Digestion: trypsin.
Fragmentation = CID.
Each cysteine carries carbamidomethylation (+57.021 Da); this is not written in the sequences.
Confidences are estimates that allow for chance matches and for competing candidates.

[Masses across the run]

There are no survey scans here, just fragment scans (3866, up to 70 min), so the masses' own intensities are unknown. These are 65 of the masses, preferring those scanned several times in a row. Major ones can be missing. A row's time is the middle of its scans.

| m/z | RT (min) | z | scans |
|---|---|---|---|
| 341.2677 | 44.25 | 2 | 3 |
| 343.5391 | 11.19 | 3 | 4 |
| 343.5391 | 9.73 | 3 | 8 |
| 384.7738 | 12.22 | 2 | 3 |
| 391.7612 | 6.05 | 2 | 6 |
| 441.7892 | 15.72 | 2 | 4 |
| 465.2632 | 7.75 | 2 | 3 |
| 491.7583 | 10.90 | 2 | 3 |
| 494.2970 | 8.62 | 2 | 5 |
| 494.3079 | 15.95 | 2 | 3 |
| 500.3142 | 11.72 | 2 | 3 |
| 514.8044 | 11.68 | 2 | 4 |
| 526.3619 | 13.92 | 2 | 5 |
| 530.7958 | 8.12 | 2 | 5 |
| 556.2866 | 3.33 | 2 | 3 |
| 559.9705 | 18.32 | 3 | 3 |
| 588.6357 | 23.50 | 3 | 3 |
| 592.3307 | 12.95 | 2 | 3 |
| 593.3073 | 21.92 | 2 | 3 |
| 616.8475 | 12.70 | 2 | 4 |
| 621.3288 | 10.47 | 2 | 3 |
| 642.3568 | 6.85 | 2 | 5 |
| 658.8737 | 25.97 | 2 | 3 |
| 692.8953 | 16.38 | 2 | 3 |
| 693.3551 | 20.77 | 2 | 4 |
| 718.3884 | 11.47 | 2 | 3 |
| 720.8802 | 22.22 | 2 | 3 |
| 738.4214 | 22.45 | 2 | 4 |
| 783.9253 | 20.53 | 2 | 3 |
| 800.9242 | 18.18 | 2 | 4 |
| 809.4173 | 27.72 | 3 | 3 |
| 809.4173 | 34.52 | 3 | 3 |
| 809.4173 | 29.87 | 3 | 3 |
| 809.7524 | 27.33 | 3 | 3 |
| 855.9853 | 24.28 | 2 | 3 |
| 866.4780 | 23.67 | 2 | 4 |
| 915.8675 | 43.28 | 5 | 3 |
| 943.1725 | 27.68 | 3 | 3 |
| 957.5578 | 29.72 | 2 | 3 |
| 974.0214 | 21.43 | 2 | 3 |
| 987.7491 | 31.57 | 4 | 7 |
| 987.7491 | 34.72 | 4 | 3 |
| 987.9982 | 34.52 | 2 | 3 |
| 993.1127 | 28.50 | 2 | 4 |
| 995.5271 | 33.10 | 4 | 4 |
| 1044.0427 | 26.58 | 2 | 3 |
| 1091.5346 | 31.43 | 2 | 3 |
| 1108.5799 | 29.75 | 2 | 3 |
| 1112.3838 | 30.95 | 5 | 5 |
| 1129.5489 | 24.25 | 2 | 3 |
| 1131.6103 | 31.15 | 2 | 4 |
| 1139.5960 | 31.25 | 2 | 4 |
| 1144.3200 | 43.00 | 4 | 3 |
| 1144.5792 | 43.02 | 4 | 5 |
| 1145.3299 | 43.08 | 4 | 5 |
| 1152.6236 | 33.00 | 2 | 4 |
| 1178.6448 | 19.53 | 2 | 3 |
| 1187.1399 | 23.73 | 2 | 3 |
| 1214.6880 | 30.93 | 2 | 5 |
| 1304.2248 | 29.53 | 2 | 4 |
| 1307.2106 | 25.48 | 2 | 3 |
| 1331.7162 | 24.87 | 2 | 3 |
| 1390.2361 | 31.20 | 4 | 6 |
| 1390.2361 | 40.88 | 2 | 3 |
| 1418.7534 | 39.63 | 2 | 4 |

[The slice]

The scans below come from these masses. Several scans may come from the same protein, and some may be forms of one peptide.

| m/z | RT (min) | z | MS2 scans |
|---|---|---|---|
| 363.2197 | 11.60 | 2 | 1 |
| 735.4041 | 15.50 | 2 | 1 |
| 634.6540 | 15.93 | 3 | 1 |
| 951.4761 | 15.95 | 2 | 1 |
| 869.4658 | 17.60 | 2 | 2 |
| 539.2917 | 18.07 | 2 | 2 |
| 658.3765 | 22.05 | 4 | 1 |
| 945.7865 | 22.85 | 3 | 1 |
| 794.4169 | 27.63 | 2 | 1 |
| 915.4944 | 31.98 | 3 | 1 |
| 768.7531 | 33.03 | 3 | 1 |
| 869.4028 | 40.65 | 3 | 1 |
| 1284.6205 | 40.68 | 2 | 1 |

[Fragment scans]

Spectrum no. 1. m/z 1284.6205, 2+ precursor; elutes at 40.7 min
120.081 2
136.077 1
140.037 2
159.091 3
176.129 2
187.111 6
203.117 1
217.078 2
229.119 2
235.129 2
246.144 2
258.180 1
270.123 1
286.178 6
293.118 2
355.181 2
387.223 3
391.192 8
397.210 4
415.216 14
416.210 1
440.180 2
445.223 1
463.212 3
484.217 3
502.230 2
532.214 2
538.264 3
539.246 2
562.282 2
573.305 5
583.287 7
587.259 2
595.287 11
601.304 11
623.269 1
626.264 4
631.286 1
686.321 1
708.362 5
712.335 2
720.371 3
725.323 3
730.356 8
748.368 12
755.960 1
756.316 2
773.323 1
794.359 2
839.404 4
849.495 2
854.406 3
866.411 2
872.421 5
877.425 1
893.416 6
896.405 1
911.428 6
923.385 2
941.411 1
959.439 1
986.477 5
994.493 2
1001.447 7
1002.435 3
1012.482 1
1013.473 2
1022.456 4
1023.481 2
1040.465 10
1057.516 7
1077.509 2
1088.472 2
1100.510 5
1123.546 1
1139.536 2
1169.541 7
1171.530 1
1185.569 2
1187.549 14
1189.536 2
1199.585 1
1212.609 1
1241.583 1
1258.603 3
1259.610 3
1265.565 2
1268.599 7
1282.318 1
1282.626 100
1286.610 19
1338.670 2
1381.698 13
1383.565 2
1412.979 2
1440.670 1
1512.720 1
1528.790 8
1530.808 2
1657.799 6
Candidate: SVVEWFYEFVPGAAFMLGFSER
Assignment confidence: 99%
Labelled peaks: y12 at 1282.626, b10 at 1286.610, b9 at 1187.549, b4 at 415.216, y13 at 1381.698, b6 at 748.368, y5 at 595.287, b5 at 601.304, b8 at 1040.465, y3 at 391.192, b6-H2O at 730.356, y14 at 1528.790, b9-H2O at 1169.541, b10-H2O at 1268.599, b5-H2O at 583.287, y9 at 1057.516, b7-H2O at 893.416, b3 at 286.178, b2 at 187.111, y15 at 1657.799, b7 at 911.428, a5 at 573.305, y8 at 986.477, y6 at 708.362, y7 at 839.404, EWFY internal at 626.264, b8-H2O at 1022.456, b4-H2O at 397.210, y4 at 538.264, a6 at 720.371, W immonium at 159.091, a4 at 387.223, VE internal at 229.119, F immonium at 120.081, FYE internal at 440.180, y11 at 1185.569, YEFV internal at 539.246, y18++ at 1077.509, a8 at 1012.482, b12 at 1440.670, Y immonium at 136.077, a3 at 258.180

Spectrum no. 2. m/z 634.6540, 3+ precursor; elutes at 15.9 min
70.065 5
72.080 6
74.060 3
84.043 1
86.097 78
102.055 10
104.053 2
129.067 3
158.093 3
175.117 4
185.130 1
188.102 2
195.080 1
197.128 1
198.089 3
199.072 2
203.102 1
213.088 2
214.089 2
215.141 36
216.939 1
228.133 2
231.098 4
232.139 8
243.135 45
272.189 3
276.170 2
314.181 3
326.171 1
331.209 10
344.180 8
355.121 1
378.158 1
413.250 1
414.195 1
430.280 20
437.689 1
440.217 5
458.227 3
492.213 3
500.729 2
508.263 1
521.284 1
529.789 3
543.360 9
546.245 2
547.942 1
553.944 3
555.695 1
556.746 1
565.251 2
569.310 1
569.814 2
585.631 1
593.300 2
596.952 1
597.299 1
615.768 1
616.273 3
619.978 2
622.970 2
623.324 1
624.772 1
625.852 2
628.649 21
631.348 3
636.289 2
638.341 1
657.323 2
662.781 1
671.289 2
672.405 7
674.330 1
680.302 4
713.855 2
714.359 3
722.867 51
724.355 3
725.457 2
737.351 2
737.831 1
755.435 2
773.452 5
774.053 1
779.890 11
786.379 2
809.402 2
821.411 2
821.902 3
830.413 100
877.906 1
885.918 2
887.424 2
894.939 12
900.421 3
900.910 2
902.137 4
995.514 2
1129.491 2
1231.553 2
Candidate: IETNPCREETEIVVGR
Assignment confidence: 99%
Labelled peaks: y14++ at 830.413, L/I immonium at 86.097, y12++ at 722.867, b2 at 243.135, a2 at 215.141, parent-H2O+++ at 628.649, y4 at 430.280, y15++ at 894.939, y13++ at 779.890, E immonium at 102.055, y3 at 331.209, y5 at 543.360, y2 at 232.139, b3 at 344.180, y6 at 672.405, V immonium at 72.080, y7 at 773.452, P immonium at 70.065, b4-H2O at 440.217, ET internal at 231.098, b11++ at 680.302, y1 at 175.117, y14-NH3++ at 821.902, y1-NH3 at 158.093, b4 at 458.227, y5++ at 272.189, y14+++ at 553.944, b8-NH3++ at 492.213, y3-NH3 at 314.181, T immonium at 74.060, y12-NH3++ at 714.359, y7-H2O at 755.435, b9++ at 565.251, y15-H2O++ at 885.918, b11-H2O++ at 671.289, y12-H2O++ at 713.855, y14-H2O++ at 821.411, b9 at 1129.491, b13++ at 786.379, ET-H2O internal at 213.088, b8++ at 500.729, y11++ at 674.330, PCR internal at 414.195, y4-NH3 at 413.250, b10++ at 615.768, b9-NH3++ at 556.746, ET-CO internal at 203.102, b3-H2O at 326.171, E-H2O immonium at 84.043

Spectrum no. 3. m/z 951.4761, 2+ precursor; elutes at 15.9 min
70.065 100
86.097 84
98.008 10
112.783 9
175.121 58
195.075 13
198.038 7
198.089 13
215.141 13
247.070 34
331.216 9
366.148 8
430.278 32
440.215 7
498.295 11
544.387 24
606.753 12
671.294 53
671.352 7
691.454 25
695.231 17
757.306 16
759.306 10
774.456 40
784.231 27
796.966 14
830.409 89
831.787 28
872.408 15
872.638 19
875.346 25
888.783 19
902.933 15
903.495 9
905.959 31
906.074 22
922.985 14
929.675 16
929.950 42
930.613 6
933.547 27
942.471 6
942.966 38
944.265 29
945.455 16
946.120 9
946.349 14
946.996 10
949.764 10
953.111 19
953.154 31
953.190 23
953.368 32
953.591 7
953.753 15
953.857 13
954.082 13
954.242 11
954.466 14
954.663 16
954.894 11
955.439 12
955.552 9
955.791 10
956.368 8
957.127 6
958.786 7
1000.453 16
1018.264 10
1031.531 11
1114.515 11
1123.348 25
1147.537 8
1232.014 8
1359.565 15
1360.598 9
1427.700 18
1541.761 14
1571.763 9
Same neutral mass as scan 2, at another charge and at about the same time. Shared peaks include scan 2's y1, y4 and y14++.
Candidate: IETNPCREETEIVVGR
Assignment confidence: 90%
Labelled peaks: P immonium at 70.065, y14++ at 830.409, L/I immonium at 86.097, y1 at 175.121, b11-H2O++ at 671.294, parent-NH3++ at 942.966, y4 at 430.278, y12-NH3 at 1427.700, b8 at 1000.453, b11 at 1359.565, y13-NH3 at 1541.761, a2 at 215.141, y9 at 1031.531, b13 at 1571.763, b4-H2O at 440.215, parent-H2O++ at 942.471

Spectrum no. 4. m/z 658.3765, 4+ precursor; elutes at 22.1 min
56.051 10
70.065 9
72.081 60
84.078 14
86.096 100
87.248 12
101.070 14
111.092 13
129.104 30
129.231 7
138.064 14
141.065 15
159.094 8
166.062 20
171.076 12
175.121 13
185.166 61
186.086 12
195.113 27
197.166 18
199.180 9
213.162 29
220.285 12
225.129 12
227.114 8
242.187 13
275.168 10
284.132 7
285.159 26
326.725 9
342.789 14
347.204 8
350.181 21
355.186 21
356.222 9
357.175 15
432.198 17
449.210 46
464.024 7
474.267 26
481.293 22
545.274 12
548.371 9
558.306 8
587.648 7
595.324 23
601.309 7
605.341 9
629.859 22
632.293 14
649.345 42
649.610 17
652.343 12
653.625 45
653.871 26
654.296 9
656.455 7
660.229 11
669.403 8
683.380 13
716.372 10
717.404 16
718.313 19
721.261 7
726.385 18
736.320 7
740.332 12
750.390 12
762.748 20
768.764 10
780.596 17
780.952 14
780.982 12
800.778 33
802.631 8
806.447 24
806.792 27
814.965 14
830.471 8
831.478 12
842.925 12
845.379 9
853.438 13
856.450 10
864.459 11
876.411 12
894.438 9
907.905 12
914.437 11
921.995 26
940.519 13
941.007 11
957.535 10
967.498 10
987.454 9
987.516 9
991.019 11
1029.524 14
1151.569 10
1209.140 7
Candidate: no peptide assigned

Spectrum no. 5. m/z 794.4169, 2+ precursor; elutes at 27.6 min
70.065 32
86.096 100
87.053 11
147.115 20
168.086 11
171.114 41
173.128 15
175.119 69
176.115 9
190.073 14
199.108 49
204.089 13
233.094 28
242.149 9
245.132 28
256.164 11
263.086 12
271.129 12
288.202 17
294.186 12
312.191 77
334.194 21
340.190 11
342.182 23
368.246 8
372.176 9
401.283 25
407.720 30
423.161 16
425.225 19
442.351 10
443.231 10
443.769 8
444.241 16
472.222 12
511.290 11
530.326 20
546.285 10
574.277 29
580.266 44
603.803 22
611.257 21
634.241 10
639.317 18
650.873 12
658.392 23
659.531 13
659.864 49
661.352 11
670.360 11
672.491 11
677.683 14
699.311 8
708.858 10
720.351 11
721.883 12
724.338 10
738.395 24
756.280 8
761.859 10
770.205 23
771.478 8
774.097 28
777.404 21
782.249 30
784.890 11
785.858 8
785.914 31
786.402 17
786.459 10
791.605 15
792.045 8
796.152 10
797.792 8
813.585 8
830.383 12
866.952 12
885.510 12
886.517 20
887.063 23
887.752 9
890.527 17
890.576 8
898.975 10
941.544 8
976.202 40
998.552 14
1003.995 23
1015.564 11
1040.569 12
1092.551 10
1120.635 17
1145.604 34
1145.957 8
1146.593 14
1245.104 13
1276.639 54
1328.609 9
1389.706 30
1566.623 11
Candidate: TPIMMENIQELIR
Assignment confidence: 99%
Protein: Acrosin-binding protein (ACRBP, A0A9L0R2I4)
Labelled peaks: L/I immonium at 86.096, b3 at 312.191, y1 at 175.119, y10 at 1276.639, b2 at 199.108, a2 at 171.114, y9 at 1145.604, P immonium at 70.065, parent-NH3++ at 785.914, y11 at 1389.706, b5 at 574.277, y3 at 401.283, y5 at 658.392, PIM internal at 342.182, y4 at 530.326, b4-H2O at 425.225, y2 at 288.202, y7 at 885.510, b3-H2O at 294.186, b4 at 443.231, y6 at 771.478

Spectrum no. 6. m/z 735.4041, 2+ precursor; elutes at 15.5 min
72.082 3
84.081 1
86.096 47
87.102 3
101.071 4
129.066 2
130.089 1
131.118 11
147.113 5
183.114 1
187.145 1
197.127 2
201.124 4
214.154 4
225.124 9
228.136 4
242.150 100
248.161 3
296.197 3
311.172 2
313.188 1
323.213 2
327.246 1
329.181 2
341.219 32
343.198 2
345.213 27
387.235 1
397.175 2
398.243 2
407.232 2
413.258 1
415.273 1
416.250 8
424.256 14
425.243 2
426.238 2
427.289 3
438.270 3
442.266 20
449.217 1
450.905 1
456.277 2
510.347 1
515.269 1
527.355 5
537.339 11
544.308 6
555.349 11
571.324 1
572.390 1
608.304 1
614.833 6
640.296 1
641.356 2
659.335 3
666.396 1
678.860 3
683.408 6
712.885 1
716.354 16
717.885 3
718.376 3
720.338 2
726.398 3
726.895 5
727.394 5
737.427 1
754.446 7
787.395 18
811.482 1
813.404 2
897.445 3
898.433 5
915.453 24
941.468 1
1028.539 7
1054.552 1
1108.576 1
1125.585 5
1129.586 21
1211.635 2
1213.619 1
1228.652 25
Candidate: IQVTIQAGDQAPTK
Assignment confidence: 99%
Labelled peaks: b2 at 242.150, L/I immonium at 86.096, b3 at 341.219, y3 at 345.213, y12 at 1228.652, y9 at 915.453, y11 at 1129.586, b4 at 442.266, y8 at 787.395, y7 at 716.354, b4-H2O at 424.256, b5-H2O at 537.339, b5 at 555.349, b2-NH3 at 225.124, y4 at 416.250, y10 at 1028.539, b7 at 754.446, y5 at 544.308, b6 at 683.408, y12++ at 614.833, b11 at 1125.585, y9-NH3 at 898.433, parent-NH3++ M+1 at 727.394, parent-NH3++ at 726.895, a5 at 527.355, y1 at 147.113, a2 at 214.154, QV internal at 228.136, Q immonium at 101.071, VT internal at 201.124, y13++ at 678.860, y2 at 248.161, y6 at 659.335, parent-H2O++ at 726.398, y9-H2O at 897.445, V immonium at 72.082, y4-H2O at 398.243, QVT-H2O internal at 311.172, b4-NH3 at 425.243, AG internal at 129.066, QVT internal at 329.181, y12-NH3 at 1211.635, TIQ internal at 343.198, y1-NH3 at 130.089, IQA internal at 313.188, K-NH3 immonium at 84.081, VT-H2O internal at 183.114, b10 at 1054.552

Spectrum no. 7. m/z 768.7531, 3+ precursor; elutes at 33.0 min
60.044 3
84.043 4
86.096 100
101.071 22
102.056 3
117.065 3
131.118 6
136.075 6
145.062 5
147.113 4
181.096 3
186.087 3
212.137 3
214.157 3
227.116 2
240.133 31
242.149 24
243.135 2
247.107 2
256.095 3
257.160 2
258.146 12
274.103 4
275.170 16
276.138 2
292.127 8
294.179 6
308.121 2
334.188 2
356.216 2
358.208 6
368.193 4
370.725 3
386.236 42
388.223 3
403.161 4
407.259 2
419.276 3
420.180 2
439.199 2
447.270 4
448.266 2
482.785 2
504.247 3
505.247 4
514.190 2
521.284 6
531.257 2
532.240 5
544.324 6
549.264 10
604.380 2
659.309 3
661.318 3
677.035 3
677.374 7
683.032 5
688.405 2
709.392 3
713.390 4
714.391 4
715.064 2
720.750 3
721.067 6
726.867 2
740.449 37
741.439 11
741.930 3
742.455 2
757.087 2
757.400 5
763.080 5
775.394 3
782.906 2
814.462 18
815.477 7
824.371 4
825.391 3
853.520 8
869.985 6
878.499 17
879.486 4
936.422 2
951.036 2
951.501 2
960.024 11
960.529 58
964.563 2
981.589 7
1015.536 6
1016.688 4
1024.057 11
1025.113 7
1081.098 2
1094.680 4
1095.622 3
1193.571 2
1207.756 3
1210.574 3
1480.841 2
Candidate: GSLQYQFGSELLQLPVHLFK
Assignment confidence: 99%
Labelled peaks: L/I immonium at 86.096, y6 at 740.449, b3-H2O at 240.133, LQ internal at 242.149, Q immonium at 101.071, y14++ at 814.462, y15++ at 878.499, b3 at 258.146, y16++ at 960.024, y17++ at 1024.057, b5 at 549.264, y7 at 853.520, QY internal at 292.127, y8 at 981.589, y2 at 294.179, y15-NH3++ at 869.985, y4 at 544.324, y17-NH3++ at 1015.536, Y immonium at 136.075, parent-NH3+++ at 763.080, b2 at 145.062, b5-NH3 at 532.240, GSE internal at 274.103, y9 at 1094.680, y1 at 147.113, b4-H2O at 368.193, LPVH internal at 447.270, E-H2O immonium at 84.043, GSE-H2O internal at 256.095, LQ-CO internal at 214.157, a2 at 117.065, y10 at 1207.756, E immonium at 102.056, y6++ at 370.725, b6-H2O at 659.309, S immonium at 60.044, b11 at 1210.574, EL internal at 243.135, y10++ at 604.380, y8-NH3++ at 482.785, y16-H2O++ at 951.036, PVH internal at 334.188, y16-NH3++ at 951.501, ELL internal at 356.216, YQF internal at 439.199, b11-NH3 at 1193.571, y13 at 1480.841, y8-NH3 at 964.563, y3 at 407.259, b5-H2O at 531.257

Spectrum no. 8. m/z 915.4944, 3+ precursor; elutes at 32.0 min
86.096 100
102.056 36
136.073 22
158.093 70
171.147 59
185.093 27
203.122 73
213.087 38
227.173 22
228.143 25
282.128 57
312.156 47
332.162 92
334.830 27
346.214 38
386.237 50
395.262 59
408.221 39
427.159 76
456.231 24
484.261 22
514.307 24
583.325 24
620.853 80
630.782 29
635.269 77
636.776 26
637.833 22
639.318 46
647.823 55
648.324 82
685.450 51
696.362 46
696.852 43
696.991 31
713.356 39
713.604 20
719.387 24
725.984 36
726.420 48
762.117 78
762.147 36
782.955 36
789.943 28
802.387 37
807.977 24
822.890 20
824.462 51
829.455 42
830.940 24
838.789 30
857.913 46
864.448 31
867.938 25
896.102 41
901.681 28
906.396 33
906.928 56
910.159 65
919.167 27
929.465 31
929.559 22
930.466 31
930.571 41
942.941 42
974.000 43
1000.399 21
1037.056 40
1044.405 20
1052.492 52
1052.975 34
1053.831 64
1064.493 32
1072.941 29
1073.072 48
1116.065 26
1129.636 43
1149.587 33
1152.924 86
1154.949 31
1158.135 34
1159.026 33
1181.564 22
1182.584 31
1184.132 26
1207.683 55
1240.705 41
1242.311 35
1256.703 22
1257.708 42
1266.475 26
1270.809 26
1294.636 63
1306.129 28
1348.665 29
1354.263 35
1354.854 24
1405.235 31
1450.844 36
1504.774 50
Candidate: none found

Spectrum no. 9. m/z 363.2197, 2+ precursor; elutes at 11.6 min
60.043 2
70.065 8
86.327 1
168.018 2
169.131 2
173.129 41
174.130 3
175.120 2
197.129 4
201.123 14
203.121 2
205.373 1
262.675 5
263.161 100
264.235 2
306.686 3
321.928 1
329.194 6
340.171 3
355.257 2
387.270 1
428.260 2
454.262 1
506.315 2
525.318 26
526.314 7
Candidate: SLPVGPR
Assignment confidence: 98%
Labelled peaks: y5++ at 263.161, a2 at 173.129, y5 at 525.318, b2 at 201.123, P immonium at 70.065, y3 at 329.194, PV internal at 197.129, a2 M+1 at 174.130, y1 at 175.120, y4 at 428.260, a1 at 60.043, b5 at 454.262

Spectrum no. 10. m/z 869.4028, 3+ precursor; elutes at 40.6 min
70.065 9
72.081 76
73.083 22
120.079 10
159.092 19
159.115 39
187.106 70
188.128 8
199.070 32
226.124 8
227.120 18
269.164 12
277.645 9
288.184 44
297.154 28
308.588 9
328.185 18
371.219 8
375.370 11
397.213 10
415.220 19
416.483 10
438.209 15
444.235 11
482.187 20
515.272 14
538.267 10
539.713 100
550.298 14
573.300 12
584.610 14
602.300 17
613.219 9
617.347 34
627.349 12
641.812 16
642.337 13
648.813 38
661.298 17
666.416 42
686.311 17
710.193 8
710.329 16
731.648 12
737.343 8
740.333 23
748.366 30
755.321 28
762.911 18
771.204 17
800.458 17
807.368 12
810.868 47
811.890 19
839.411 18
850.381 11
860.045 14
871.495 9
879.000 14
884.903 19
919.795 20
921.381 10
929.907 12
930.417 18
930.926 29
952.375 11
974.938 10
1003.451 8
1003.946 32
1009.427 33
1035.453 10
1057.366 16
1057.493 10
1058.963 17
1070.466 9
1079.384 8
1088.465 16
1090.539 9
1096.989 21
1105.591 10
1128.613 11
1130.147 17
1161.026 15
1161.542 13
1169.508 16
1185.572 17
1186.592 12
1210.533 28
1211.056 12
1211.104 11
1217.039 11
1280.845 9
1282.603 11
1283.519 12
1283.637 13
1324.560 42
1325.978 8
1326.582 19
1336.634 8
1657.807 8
Candidate: SVVEWFYEFVPGAAFMLGFSER with a potassium ion in place of a proton (+37.956 Da) (unlocalised)
Assignment confidence: 40%
Not ruled out: none of these (confidence 60%)
Labelled peaks: V immonium at 72.081, b2 at 187.106, b10 at 1324.560, a2 at 159.115, b6 at 748.366, y16++ M+2 at 930.926, y20++ at 1210.533, PGAA internal at 297.154, W immonium at 159.092, b4 at 415.220, y16++ M+1 at 930.417, VVE internal at 328.185, y7 at 839.411, y11 at 1185.572, y12++ at 641.812, y19++ at 1161.026, y16++ at 929.907, y20+++ at 807.368, y12 at 1282.603, y9 at 1057.493, F immonium at 120.079, y4 at 538.267, b4-H2O at 397.213, P immonium at 70.065, y17++ at 1003.451

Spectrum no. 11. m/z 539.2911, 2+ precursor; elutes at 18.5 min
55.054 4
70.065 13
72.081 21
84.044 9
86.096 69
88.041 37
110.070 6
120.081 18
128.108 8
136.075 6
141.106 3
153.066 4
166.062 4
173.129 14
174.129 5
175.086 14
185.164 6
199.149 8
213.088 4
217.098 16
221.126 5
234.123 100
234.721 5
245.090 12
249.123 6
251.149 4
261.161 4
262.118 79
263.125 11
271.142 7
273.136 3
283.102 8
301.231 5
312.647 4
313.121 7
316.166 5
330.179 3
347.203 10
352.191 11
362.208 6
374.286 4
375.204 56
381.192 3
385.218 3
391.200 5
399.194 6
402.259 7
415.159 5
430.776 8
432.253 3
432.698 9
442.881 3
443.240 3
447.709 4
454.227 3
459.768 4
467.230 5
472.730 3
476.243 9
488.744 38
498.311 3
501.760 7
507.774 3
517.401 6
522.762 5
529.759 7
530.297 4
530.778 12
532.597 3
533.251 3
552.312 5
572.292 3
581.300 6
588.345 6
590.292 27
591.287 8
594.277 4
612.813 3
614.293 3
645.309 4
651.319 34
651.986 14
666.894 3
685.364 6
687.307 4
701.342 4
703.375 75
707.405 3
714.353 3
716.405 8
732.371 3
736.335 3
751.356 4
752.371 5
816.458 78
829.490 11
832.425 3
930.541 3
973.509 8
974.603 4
Candidate: NFLINETAR
Assignment confidence: 99%
Labelled peaks: a2 at 234.123, b2 at 262.118, y7 at 816.458, y6 at 703.375, L/I immonium at 86.096, b3 at 375.204, y5 at 590.292, F immonium at 120.081, b2-NH3 at 245.090, parent-NH3++ at 530.778, y6++ at 352.191, y3 at 347.203, E-H2O immonium at 84.044, y4 at 476.243, y6-H2O at 685.364, FL internal at 261.161, b7 at 832.425, b6-NH3 at 714.353, y3-NH3 at 330.179

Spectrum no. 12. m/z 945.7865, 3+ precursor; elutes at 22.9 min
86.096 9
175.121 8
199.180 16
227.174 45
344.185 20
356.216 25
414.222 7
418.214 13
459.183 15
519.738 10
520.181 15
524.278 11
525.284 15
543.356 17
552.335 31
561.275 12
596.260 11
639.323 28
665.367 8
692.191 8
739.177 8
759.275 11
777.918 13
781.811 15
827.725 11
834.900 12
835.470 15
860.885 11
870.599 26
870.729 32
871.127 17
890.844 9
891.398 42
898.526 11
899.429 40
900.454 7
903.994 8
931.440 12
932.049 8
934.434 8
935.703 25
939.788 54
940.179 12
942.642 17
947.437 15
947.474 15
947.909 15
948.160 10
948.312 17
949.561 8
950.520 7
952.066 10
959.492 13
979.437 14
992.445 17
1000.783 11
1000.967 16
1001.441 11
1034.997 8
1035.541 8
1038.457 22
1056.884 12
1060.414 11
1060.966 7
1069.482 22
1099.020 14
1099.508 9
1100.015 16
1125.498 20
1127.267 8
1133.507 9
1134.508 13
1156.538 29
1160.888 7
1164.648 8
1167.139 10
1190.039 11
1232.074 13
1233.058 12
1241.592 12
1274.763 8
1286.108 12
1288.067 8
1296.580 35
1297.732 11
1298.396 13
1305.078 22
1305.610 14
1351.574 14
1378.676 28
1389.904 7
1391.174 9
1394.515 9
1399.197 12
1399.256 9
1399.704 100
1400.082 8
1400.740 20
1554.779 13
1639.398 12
Candidate: IIETLQHIVLNNQQDFHDDVSYR and a calcium ion in place of two protons (+37.947 Da), position not fixed by the fragments
Assignment confidence: 90%
Labelled peaks: parent-H2O+++ at 939.788, b2 at 227.174, y7 at 891.398, b15++ at 899.429, y21-NH3++ at 1296.580, b5-H2O at 552.335, b19++ at 1156.538, b3 at 356.216, y17++ at 1069.482, y8 at 1038.457, y21++ at 1305.078, y16-NH3++ at 992.445, a2 at 199.180, b7 at 835.470, b18++ at 1099.020, y20-NH3++ at 1232.074, y19++ at 1190.039, y4 at 524.278, y8++ at 519.738, y18++ at 1133.507, L/I immonium at 86.096, b11 at 1274.763, y1 at 175.121, y17-NH3++ at 1060.966

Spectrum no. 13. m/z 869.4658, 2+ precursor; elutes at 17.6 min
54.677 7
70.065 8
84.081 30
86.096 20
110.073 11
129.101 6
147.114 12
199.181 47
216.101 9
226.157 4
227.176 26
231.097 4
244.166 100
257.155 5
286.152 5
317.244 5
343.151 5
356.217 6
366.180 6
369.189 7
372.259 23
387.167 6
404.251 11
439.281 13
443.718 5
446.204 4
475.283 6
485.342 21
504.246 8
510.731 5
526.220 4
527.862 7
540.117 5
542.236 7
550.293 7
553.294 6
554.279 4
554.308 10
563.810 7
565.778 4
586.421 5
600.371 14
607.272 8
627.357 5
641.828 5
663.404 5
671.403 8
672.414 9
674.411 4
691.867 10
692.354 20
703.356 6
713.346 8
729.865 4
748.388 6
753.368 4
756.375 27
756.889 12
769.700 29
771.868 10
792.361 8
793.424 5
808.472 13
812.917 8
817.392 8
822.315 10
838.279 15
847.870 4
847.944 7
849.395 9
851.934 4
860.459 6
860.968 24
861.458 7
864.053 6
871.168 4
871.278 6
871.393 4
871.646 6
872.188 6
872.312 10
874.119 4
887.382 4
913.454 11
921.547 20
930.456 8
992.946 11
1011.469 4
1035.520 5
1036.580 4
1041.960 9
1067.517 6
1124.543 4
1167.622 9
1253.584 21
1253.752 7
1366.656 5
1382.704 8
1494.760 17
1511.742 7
Candidate: LLETNMDIHADIKPK
Assignment confidence: 99%
Labelled peaks: y2 at 244.166, a2 at 199.181, K-NH3 immonium at 84.081, y13++ at 756.375, b2 at 227.176, y3 at 372.259, y4 at 485.342, b11 at 1253.584, L/I immonium at 86.096, y8 at 921.547, b13 at 1494.760, y5 at 600.371, y7 at 808.472, y1 at 147.114, H immonium at 110.073, y12++ at 691.867, y10 at 1167.622, b7 at 817.392, P immonium at 70.065, b8 at 930.456, y12 at 1382.704, y6 at 671.403, y14++ at 812.917, y13 at 1511.742, y1-H2O at 129.101, b3 at 356.217, parent-H2O++ at 860.459, b9 at 1067.517, b5-H2O at 553.294, b12 at 1366.656, y2-H2O at 226.157, b5-NH3 at 554.279, y9 at 1036.580, ET internal at 231.097

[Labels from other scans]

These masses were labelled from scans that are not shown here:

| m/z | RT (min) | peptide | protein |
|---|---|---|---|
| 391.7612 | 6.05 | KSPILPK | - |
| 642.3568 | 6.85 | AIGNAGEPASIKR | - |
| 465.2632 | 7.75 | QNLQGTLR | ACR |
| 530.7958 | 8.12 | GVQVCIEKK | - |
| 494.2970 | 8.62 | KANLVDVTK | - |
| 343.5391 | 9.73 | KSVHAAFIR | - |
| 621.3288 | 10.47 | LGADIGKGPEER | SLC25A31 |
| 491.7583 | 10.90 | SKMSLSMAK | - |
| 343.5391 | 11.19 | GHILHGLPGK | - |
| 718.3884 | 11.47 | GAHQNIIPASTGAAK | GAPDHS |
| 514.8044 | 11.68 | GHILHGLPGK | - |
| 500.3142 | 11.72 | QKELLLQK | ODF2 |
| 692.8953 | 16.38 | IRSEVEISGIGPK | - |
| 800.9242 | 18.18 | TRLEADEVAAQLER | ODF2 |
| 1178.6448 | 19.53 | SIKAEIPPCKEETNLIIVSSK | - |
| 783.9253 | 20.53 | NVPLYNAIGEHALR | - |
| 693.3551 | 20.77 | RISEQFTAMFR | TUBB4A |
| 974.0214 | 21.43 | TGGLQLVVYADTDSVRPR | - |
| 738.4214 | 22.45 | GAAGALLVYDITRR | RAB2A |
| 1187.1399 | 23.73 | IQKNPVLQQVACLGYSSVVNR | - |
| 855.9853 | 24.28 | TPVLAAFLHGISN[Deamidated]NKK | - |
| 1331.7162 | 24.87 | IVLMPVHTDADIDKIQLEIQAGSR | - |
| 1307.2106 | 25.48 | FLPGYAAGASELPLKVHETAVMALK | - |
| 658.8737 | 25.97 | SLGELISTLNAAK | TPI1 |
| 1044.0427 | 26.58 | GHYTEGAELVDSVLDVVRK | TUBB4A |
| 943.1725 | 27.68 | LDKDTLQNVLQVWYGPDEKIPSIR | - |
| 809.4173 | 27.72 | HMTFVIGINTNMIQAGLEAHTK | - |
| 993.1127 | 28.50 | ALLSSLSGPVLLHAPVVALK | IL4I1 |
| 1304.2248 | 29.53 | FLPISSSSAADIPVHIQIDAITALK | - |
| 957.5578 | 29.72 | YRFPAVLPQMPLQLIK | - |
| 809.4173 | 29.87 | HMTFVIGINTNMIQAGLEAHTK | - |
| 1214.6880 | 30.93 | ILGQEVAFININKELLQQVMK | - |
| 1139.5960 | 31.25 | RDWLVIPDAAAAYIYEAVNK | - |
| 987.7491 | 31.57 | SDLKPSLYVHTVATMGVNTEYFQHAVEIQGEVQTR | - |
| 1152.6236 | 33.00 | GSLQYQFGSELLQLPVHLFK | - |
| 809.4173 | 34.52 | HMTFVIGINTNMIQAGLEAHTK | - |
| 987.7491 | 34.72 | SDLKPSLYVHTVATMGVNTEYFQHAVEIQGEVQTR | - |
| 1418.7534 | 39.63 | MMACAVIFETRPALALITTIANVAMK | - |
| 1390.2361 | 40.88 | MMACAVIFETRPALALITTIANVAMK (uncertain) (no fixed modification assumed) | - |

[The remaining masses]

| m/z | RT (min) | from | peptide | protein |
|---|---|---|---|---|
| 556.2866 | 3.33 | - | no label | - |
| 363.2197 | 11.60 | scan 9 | SLPVGPR | - |
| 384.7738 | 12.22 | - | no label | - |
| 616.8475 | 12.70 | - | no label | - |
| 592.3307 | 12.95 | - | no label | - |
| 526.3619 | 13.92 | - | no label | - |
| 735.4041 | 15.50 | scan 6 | IQVTIQAGDQAPTK | - |
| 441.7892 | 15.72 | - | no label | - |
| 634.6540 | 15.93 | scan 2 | IETNPCREETEIVVGR | - |
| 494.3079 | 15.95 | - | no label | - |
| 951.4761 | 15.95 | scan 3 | IETNPCREETEIVVGR | - |
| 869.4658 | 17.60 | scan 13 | LLETNMDIHADIKPK | - |
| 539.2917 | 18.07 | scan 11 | NFLINETAR | - |
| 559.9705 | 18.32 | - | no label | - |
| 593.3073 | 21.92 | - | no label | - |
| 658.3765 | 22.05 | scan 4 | no label | - |
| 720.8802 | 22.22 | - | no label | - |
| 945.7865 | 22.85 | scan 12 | IIETLQHIVLNNQQDFHDDVSYR, carrying a calcium ion in place of two protons (+37.947 Da) at an undetermined site | - |
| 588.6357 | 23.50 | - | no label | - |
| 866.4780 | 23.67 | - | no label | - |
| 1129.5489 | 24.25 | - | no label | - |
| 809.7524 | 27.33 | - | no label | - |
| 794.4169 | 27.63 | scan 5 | TPIMMENIQELIR | ACRBP |
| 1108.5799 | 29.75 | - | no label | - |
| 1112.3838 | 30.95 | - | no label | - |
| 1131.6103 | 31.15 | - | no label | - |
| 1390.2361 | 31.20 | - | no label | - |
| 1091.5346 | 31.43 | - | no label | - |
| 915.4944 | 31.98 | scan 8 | no label | - |
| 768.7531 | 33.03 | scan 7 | GSLQYQFGSELLQLPVHLFK | - |
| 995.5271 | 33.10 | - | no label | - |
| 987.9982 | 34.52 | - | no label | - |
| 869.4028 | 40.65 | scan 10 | SVVEWFYEFVPGAAFMLGFSER with a potassium ion in place of a proton (+37.956 Da) (unlocalised) (only a guess) | - |
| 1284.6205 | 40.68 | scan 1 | SVVEWFYEFVPGAAFMLGFSER | - |
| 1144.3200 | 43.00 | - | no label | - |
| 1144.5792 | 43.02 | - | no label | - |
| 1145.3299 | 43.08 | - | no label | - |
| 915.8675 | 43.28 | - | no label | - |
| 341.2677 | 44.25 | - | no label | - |